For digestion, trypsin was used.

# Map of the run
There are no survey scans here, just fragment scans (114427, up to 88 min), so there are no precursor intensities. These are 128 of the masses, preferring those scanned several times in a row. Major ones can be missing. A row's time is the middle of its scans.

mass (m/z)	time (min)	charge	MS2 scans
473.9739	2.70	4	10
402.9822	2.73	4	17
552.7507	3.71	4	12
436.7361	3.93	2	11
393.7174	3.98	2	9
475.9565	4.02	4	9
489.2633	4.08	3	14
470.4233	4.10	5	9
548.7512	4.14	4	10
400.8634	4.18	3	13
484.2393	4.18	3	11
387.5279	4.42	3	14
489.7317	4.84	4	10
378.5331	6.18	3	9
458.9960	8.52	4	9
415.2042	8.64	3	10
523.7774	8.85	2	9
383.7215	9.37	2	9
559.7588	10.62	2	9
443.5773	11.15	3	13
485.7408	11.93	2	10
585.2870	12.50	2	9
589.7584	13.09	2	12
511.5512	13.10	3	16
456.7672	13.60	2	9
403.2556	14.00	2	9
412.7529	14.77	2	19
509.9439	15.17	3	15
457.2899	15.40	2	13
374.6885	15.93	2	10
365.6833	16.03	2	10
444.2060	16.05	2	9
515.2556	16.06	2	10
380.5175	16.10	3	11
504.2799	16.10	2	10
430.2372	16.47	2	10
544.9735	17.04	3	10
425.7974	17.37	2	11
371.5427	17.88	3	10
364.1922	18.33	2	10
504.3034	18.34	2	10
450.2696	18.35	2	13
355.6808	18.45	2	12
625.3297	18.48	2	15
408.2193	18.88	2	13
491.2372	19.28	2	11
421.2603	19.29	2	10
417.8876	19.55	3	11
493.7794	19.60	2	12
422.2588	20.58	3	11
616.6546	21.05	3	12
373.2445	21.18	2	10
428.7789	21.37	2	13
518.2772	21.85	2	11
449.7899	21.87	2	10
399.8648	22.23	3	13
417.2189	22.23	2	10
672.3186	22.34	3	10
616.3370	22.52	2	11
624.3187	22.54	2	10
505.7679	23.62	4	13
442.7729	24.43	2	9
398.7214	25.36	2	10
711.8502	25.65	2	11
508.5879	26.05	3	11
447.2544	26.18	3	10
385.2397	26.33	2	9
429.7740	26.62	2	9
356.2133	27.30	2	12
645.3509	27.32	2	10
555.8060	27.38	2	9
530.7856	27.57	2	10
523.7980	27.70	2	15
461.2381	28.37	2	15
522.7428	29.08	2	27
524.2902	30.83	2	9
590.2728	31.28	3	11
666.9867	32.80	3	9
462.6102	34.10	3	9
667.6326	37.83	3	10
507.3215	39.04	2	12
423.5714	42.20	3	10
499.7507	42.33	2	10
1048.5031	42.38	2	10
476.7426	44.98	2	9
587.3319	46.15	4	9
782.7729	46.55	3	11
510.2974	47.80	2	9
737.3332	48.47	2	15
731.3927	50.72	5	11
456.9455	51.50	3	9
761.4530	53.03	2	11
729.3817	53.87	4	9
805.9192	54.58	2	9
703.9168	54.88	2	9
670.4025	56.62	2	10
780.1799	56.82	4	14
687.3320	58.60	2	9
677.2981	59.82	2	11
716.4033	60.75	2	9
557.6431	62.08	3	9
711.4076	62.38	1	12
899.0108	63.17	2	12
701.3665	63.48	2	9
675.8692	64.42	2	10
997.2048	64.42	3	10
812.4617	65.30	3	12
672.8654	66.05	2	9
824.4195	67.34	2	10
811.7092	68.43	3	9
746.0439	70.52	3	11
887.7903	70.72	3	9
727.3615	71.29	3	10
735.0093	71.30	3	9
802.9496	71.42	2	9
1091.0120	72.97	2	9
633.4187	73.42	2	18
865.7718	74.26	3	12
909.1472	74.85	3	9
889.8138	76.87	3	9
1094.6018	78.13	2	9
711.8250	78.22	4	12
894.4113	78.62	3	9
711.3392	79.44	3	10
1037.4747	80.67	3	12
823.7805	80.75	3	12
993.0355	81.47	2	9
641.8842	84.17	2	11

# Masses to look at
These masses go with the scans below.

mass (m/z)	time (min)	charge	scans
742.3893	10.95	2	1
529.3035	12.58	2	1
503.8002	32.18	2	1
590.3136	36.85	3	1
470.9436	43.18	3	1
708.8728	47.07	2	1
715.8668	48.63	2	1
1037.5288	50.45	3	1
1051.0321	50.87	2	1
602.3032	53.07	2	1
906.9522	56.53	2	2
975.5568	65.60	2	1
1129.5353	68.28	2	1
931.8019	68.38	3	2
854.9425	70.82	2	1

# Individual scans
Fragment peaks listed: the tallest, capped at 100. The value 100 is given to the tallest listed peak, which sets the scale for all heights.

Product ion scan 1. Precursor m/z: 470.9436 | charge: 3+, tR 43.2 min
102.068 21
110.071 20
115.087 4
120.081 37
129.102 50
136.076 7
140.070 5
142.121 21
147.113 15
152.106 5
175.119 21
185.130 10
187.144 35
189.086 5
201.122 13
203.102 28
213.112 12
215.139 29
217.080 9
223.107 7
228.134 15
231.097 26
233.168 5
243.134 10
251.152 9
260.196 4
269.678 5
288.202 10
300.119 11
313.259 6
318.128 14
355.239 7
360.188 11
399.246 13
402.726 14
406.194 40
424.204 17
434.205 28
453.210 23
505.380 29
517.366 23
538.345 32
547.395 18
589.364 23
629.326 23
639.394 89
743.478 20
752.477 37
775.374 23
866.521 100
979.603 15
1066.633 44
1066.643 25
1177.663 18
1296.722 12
Match: ITESINITHLLR with an M+1 precursor
Reliability: 99%
Fragment assignments:
175.119 → y1
288.202 → y2
538.345 → y4
269.678 → y4++
639.394 → y5
752.477 → y6
866.521 → y7
979.603 → y8
1066.633 → y9
1296.722 → y11
215.139 → b2
1177.663 → y10-H2O
187.144 → a2
189.086 → int. ES-CO
201.122 → int. SI
203.102 → int. TE-CO
217.080 → int. ES
228.134 → int. IN
231.097 → int. TE
251.152 → int. HL
300.119 → int. TES-H2O
318.128 → int. TES
110.071 → H immonium

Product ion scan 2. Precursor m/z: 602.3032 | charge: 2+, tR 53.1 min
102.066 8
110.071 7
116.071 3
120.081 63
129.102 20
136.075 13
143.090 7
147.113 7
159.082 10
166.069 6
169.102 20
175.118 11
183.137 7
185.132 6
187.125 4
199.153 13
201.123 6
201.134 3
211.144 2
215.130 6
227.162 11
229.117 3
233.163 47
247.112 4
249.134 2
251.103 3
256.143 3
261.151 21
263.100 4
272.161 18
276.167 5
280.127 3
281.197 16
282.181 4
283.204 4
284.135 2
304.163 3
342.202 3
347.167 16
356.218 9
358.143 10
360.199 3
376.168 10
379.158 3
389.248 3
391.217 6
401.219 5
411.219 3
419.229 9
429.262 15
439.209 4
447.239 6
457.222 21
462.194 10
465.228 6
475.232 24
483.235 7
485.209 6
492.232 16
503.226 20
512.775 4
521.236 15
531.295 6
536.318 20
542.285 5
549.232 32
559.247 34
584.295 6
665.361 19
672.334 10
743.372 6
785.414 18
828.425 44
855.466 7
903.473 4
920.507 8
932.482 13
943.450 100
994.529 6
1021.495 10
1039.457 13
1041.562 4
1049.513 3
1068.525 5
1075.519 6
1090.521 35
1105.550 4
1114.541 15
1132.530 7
Match: LFDYEFLTR
Reliability: 99%
Fragment assignments:
175.118 → y1
276.167 → y2
389.248 → y3
536.318 → y4
665.361 → y5
828.425 → y6
943.450 → y7
1090.521 → y8
521.236 → b4-H2O
233.163 → a2
120.081 → F immonium
136.075 → Y immonium

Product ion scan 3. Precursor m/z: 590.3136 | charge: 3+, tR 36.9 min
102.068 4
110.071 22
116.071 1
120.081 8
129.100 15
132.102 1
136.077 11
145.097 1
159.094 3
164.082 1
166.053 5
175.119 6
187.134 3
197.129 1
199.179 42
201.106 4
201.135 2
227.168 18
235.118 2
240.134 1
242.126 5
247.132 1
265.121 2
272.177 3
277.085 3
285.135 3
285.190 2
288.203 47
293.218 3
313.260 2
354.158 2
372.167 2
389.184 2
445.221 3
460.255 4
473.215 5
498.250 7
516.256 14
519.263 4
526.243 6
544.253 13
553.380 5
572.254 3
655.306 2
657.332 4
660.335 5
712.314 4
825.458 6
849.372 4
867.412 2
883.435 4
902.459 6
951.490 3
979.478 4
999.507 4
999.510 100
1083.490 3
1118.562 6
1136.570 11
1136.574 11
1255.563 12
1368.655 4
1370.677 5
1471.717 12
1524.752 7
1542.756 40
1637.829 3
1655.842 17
Match: ILATSFHPELAEGDIR
Reliability: 99%
Fragment assignments:
175.119 → y1
288.203 → y2
460.255 → y4
660.335 → y6
902.459 → y8
999.510 → y9
1136.570 → y10
1370.677 → y12
1471.717 → y13
1542.756 → y14
1655.842 → y15
1118.562 → y10-H2O
1524.752 → y14-H2O
1637.829 → y15-H2O
199.179 → a2
235.118 → int. HP
285.135 → int. FH
354.158 → int. SFH-H2O
372.167 → int. SFH
473.215 → int. TSFH
110.071 → H immonium
120.081 → F immonium

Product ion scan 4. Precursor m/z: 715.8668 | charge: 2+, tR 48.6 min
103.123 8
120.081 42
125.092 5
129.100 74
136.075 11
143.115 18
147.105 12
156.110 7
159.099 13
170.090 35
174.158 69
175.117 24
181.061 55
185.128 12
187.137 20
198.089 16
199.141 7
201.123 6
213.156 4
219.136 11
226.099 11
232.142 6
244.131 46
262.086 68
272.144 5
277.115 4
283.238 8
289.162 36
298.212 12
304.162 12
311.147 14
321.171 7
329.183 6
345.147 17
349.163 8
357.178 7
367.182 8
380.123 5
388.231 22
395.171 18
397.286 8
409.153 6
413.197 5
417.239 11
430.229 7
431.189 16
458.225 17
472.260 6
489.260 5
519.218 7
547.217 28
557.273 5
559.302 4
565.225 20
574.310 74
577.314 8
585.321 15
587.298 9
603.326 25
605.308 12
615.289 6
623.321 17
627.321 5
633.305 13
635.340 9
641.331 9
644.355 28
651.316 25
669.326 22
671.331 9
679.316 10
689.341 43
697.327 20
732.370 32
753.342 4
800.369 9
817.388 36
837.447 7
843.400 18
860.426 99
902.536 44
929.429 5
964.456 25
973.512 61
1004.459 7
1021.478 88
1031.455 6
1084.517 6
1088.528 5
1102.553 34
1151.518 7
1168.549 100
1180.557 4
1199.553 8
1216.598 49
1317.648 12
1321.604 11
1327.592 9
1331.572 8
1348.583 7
Match: LTNEIQEWIER
Reliability: 99%
Fragment assignments:
175.117 → y1
304.162 → y2
603.326 → y4
732.370 → y5
860.426 → y6
973.512 → y7
1102.553 → y8
1216.598 → y9
1317.648 → y10
329.183 → b3
458.225 → b4
585.321 → y4-H2O
843.400 → y6-NH3
430.229 → a4
357.178 → int. NEI
557.273 → int. IQEW

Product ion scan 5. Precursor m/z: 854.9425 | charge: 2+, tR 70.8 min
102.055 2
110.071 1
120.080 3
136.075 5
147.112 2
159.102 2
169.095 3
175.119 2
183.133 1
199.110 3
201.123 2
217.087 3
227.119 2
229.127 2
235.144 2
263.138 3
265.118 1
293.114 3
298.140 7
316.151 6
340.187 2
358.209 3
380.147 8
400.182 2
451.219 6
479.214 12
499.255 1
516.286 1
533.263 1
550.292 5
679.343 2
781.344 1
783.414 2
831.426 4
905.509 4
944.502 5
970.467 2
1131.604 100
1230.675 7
Match: VSEYVPEIIEFVER
Reliability: 99%
Fragment assignments:
175.119 → y1
679.343 → y5
905.509 → y7
1131.604 → y9
1230.675 → y10
316.151 → b3
479.214 → b4
169.095 → b2-H2O
298.140 → b3-H2O
451.219 → a4
235.144 → int. YV-CO
263.138 → int. YV
265.118 → int. EY-CO
293.114 → int. EY
340.187 → int. PEI
380.147 → int. SEY
102.055 → E immonium
120.080 → F immonium
136.075 → Y immonium

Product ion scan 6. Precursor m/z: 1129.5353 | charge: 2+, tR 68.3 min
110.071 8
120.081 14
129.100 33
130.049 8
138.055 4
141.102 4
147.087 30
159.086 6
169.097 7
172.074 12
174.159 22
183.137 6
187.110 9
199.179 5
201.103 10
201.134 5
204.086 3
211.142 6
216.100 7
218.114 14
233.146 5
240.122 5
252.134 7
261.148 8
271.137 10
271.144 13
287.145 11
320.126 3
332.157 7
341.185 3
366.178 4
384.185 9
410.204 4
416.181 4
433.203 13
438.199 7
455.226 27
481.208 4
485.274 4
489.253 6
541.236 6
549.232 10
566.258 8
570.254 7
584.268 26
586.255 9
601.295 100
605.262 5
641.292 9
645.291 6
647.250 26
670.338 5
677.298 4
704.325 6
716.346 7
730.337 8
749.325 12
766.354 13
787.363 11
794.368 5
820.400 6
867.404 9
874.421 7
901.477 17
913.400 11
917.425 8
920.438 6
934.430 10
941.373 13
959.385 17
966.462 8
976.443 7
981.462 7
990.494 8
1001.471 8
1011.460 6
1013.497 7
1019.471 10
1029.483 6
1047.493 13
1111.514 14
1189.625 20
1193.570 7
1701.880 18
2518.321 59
Match: GNVFANYSTGSILFGEPATNAQ
Reliability: 99%
Fragment assignments:
218.114 → y2
332.157 → y3
433.203 → y4
601.295 → y6
730.337 → y7
787.363 → y8
934.430 → y9
1047.493 → y10
172.074 → b2
271.137 → b3
489.253 → b5
766.354 → b7
1011.460 → b10
130.049 → y1-NH3
416.181 → y4-NH3
584.268 → y6-NH3
1029.483 → y10-H2O
586.255 → b6-NH3
749.325 → b7-NH3
1193.570 → b12-H2O
455.226 → int. PATNA
120.081 → F immonium

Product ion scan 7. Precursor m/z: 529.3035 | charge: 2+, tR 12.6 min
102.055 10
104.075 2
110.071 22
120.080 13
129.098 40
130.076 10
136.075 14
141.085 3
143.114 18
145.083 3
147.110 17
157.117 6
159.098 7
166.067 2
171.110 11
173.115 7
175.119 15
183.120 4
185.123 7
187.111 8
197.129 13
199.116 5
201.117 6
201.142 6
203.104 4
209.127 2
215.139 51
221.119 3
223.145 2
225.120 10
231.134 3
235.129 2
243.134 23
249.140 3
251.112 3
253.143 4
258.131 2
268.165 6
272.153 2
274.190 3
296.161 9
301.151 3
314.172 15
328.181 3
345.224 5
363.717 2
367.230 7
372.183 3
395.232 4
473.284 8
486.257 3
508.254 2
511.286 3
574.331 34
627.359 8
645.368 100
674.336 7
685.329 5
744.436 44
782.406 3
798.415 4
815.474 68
Match: ELAVATQAVR
Reliability: 99%
Fragment assignments:
175.119 → y1
274.190 → y2
345.224 → y3
473.284 → y4
574.331 → y5
645.368 → y6
744.436 → y7
815.474 → y8
243.134 → b2
314.172 → b3
627.359 → y6-H2O
363.717 → y7-H2O++
296.161 → b3-H2O
395.232 → b4-H2O
102.055 → a1
215.139 → a2
301.151 → int. ATQ

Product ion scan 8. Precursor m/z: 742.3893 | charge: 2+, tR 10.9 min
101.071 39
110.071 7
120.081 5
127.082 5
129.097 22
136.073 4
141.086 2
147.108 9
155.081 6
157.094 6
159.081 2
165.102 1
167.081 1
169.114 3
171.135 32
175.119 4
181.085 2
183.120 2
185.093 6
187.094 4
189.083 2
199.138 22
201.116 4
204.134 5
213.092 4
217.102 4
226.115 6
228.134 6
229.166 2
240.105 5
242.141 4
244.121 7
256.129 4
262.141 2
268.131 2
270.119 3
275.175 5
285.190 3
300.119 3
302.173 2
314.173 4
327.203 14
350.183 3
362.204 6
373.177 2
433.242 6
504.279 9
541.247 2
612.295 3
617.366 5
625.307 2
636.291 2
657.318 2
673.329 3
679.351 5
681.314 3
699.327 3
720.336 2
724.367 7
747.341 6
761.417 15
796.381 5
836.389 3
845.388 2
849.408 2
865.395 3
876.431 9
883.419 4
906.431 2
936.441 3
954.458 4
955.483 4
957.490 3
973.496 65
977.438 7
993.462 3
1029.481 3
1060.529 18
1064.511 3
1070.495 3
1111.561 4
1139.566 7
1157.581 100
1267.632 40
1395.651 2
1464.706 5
Match: VVQPSPDGSLAASAGK
Reliability: 99%
Fragment assignments:
204.134 → y2
275.175 → y3
362.204 → y4
433.242 → y5
504.279 → y6
617.366 → y7
761.417 → y9
973.496 → y11
1060.529 → y12
1157.581 → y13
327.203 → b3
955.483 → y11-H2O
1139.566 → y13-H2O
1267.632 → y14-H2O
849.408 → b9-H2O
167.081 → int. PS-H2O
185.093 → int. PS
228.134 → int. VQ
300.119 → int. SPD
101.071 → Q immonium

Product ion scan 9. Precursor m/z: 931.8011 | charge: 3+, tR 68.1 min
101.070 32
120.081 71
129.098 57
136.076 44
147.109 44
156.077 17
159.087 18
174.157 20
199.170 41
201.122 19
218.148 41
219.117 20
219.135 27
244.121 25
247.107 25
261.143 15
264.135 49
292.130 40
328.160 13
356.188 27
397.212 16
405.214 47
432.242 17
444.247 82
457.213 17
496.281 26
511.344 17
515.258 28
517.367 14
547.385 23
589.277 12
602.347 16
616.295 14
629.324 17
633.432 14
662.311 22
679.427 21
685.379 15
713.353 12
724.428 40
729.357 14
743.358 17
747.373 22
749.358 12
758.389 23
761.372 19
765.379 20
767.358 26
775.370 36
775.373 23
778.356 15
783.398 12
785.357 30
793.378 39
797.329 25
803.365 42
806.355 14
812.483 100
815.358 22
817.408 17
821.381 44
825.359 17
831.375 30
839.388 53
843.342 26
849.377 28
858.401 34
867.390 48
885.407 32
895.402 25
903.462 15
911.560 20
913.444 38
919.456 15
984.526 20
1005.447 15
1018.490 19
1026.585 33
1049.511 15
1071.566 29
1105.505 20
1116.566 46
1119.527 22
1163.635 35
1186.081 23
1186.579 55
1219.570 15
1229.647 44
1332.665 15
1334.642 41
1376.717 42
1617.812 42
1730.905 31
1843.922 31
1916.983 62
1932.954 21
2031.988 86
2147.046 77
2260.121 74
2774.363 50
Match: QYLQLDN[+0.9840]GEIGSYFHDVPLGLDVAK with an M+1 precursor
Reliability: 60%
Runners-up: QYLQLDNGEIGSYFHDVPLGLDVAK with an M+2 precursor [30%]
Either deamidation, or the instrument picked a heavier isotope.
Fragment assignments for the first candidate:
218.148 → y2
432.242 → y4
602.347 → y6
812.483 → y8
911.560 → y9
1026.585 → y10
1163.635 → y11
1617.812 → y15
1730.905 → y16
1916.983 → y18
2031.988 → y19
2147.046 → y20
2260.121 → y21
1332.665 → y24++
292.130 → b2
405.214 → b3
761.372 → b6
201.122 → y2-NH3
1186.081 → y22-NH3++
515.258 → b4-H2O
629.324 → b5-NH3
743.358 → b6-H2O
858.401 → b7-H2O
101.070 → a1
264.135 → a2
120.081 → F immonium
136.076 → Y immonium
1186.579 → y22-NH3++ M+1

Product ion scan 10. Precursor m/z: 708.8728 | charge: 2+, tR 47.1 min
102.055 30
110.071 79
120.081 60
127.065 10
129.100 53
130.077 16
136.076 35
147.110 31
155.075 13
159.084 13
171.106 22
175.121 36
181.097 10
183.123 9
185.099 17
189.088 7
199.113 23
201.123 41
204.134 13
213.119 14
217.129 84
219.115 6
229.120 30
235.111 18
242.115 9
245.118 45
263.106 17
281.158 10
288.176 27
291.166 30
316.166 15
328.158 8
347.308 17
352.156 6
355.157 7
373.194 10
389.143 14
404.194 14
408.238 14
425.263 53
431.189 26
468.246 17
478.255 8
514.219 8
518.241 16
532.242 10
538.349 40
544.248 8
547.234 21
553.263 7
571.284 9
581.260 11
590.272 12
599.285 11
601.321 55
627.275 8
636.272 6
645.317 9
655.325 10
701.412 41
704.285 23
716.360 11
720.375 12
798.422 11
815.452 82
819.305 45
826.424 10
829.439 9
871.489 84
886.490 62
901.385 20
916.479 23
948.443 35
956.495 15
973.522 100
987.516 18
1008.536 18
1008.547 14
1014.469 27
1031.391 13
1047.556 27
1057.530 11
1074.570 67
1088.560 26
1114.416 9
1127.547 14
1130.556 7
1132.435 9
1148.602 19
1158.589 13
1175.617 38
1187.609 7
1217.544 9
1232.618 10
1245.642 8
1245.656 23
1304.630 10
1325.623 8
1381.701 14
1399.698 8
Match: DIVTASLDPESLR with an M+1 precursor
Reliability: 90%
Fragment assignments:
175.121 → y1
601.321 → y5
716.360 → y6
829.439 → y7
916.479 → y8
987.516 → y9
1088.560 → y10
1187.609 → y11
229.120 → b2
201.123 → a2
102.055 → E immonium

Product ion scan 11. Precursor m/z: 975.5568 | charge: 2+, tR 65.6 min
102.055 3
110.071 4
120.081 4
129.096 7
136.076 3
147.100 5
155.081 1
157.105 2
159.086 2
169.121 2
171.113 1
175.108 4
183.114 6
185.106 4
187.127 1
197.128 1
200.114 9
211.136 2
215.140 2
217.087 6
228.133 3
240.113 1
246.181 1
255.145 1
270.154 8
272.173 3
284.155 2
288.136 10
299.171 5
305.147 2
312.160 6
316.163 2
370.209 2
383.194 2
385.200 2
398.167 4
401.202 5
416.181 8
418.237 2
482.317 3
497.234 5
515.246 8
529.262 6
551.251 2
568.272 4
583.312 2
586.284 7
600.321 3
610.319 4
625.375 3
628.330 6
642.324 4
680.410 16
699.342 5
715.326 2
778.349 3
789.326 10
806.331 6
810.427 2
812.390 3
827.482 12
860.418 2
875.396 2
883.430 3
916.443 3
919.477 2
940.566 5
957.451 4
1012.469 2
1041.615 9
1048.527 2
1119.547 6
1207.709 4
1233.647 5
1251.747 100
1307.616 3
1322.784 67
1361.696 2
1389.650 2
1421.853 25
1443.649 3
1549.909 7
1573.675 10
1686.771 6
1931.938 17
Match: ISEAQVAPITLFPTPLPR
Reliability: 99%
Fragment assignments:
272.173 → y2
482.317 → y4
680.410 → y6
827.482 → y7
940.566 → y8
1041.615 → y9
1251.747 → y11
1322.784 → y12
1421.853 → y13
1549.909 → y14
401.202 → b4
529.262 → b5
628.330 → b6
255.145 → y2-NH3
183.114 → b2-H2O
312.160 → b3-H2O
383.194 → b4-H2O
610.319 → b6-H2O
171.113 → int. VA
197.128 → int. IT-H2O
215.140 → int. IT
228.133 → int. QV
299.171 → int. AQV
370.209 → int. AQVA
416.181 → int. SEAQ
102.055 → E immonium
120.081 → F immonium

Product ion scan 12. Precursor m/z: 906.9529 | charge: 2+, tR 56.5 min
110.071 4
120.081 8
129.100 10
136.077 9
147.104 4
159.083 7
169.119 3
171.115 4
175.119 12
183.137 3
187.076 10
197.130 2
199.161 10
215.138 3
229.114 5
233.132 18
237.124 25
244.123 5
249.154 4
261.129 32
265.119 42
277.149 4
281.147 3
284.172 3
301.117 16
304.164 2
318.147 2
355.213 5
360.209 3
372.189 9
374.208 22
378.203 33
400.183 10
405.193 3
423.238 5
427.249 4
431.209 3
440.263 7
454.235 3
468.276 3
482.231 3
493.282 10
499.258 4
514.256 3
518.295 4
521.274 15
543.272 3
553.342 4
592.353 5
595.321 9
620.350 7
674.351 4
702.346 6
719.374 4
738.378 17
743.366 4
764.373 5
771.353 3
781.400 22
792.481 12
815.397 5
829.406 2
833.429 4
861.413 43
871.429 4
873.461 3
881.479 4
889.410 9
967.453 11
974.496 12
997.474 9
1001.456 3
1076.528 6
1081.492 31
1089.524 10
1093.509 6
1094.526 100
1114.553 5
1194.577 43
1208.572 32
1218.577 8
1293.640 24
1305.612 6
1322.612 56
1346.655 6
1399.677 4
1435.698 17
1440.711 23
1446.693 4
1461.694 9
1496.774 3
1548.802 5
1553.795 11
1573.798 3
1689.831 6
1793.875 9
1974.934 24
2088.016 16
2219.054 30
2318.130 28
Match: TYLINNPTDWTATFR
Reliability: 99%
Fragment assignments:
175.119 → y1
423.238 → y3
595.321 → y5
781.400 → y6
997.474 → y8
1094.526 → y9
1208.572 → y10
1322.612 → y11
1435.698 → y12
265.119 → b2
378.203 → b3
719.374 → b6
1218.577 → b10
764.373 → y6-NH3
702.346 → b6-NH3
237.124 → a2
120.081 → F immonium
136.077 → Y immonium

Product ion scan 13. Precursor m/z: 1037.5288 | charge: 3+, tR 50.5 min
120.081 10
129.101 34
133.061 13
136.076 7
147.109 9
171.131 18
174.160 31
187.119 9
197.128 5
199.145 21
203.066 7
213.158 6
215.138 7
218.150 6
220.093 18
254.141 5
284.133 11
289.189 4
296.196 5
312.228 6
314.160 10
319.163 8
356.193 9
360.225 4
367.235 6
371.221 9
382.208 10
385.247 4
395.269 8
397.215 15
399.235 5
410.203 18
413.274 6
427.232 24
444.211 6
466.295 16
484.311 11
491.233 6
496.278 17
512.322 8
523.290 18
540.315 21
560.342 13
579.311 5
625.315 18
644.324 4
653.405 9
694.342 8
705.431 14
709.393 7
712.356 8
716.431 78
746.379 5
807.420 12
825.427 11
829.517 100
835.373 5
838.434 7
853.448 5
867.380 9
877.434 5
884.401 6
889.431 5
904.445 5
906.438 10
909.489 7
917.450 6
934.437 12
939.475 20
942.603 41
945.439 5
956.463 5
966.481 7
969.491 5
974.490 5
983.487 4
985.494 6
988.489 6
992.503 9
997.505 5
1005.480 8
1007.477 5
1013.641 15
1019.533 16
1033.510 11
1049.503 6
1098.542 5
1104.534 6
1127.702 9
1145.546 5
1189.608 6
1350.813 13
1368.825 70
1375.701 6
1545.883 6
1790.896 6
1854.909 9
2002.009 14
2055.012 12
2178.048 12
Match: unidentified

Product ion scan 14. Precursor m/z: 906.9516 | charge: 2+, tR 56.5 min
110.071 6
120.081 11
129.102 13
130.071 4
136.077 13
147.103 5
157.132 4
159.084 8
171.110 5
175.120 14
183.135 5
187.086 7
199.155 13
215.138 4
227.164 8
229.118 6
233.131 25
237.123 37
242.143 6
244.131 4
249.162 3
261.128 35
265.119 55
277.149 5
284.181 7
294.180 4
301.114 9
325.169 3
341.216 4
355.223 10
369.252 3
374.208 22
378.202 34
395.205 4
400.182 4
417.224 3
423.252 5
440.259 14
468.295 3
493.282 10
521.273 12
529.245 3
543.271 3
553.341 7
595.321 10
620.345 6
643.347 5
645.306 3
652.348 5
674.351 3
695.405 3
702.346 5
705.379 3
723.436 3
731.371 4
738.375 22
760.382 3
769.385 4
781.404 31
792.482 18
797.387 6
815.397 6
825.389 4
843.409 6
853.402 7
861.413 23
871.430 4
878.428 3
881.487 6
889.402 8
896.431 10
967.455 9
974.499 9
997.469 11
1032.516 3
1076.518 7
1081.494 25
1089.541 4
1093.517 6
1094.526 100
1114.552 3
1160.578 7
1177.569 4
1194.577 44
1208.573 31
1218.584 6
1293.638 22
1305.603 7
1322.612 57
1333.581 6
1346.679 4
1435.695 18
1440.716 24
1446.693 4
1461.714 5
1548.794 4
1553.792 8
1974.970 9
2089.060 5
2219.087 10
Same precursor as scan 12 and at about the same time. Shared peaks include scan 12's y1, y5, y6, y8, y9, y10, y11 and y12.
Match: TYLINNPTDWTATFR
Reliability: 99%
Fragment assignments:
175.120 → y1
595.321 → y5
781.404 → y6
896.431 → y7
997.469 → y8
1094.526 → y9
1208.573 → y10
1322.612 → y11
1435.695 → y12
1548.794 → y13
265.119 → b2
378.202 → b3
1032.516 → b9
1218.584 → b10
878.428 → y7-H2O
1076.518 → y9-H2O
1305.603 → y11-NH3
702.346 → b6-NH3
237.123 → a2
120.081 → F immonium
136.077 → Y immonium

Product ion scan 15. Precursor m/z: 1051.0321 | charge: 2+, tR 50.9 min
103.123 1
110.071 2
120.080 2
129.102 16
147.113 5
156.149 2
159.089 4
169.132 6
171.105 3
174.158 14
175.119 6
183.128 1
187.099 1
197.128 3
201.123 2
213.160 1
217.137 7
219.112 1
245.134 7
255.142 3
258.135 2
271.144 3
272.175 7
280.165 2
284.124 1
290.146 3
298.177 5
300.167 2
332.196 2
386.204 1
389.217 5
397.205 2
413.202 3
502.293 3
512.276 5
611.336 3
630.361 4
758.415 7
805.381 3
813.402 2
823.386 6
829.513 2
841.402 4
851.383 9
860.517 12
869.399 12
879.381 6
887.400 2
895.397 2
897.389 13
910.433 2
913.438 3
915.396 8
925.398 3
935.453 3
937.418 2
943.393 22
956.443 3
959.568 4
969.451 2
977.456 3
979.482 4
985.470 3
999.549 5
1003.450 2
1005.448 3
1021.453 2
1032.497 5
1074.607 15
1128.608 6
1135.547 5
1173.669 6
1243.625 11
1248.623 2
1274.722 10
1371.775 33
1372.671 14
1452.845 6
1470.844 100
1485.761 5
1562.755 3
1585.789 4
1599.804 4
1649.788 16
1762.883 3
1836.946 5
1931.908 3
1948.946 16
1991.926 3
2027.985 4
Match: IMVGTNLEDEQLQQIVDR
Reliability: 99%
Fragment assignments:
175.119 → y1
290.146 → y2
389.217 → y3
502.293 → y4
630.361 → y5
758.415 → y6
999.549 → y8
1128.608 → y9
1243.625 → y10
1372.671 → y11
1485.761 → y12
1599.804 → y13
245.134 → b2
985.470 → y17-H2O++
841.402 → b8-NH3
956.443 → b9-NH3
217.137 → a2

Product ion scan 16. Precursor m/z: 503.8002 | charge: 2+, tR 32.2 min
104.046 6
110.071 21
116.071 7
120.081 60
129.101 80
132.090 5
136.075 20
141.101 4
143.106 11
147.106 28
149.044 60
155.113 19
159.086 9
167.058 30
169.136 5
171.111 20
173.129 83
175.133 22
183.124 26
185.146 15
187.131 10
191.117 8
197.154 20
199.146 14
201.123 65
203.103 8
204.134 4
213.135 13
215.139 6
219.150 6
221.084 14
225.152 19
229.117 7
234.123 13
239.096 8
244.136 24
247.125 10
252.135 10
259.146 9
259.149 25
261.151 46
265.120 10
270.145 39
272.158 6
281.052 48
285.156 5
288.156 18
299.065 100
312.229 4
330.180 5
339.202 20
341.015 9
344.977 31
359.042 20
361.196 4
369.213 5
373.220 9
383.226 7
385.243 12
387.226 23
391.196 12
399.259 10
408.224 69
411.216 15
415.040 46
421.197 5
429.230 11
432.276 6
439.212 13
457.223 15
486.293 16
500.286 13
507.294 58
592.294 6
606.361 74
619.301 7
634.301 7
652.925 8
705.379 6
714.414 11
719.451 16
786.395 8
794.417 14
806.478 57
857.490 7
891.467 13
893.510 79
Match: ISSIVVFNK
Reliability: 99%
Fragment assignments:
408.224 → y3
507.294 → y4
606.361 → y5
719.451 → y6
806.478 → y7
893.510 → y8
201.123 → b2
288.156 → b3
129.101 → y1-H2O
391.196 → y3-NH3
270.145 → b3-H2O
383.226 → b4-H2O
173.129 → a2
312.229 → int. IVV
387.226 → int. SSIV
399.259 → int. SIVV
120.081 → F immonium

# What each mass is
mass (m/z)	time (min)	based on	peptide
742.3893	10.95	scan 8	VVQPSPDGSLAASAGK
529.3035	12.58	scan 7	ELAVATQAVR
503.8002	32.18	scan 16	ISSIVVFNK
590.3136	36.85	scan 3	ILATSFHPELAEGDIR
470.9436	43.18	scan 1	ITESINITHLLR with an M+1 precursor
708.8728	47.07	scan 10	DIVTASLDPESLR with an M+1 precursor
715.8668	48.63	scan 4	LTNEIQEWIER
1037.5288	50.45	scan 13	no label
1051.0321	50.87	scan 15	IMVGTNLEDEQLQQIVDR
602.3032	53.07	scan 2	LFDYEFLTR
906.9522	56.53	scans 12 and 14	TYLINNPTDWTATFR
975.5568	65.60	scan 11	ISEAQVAPITLFPTPLPR
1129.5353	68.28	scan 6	GNVFANYSTGSILFGEPATNAQ
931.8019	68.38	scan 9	QYLQLDN[+0.9840]GEIGSYFHDVPLGLDVAK with an M+1 precursor (uncertain)
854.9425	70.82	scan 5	VSEYVPEIIEFVER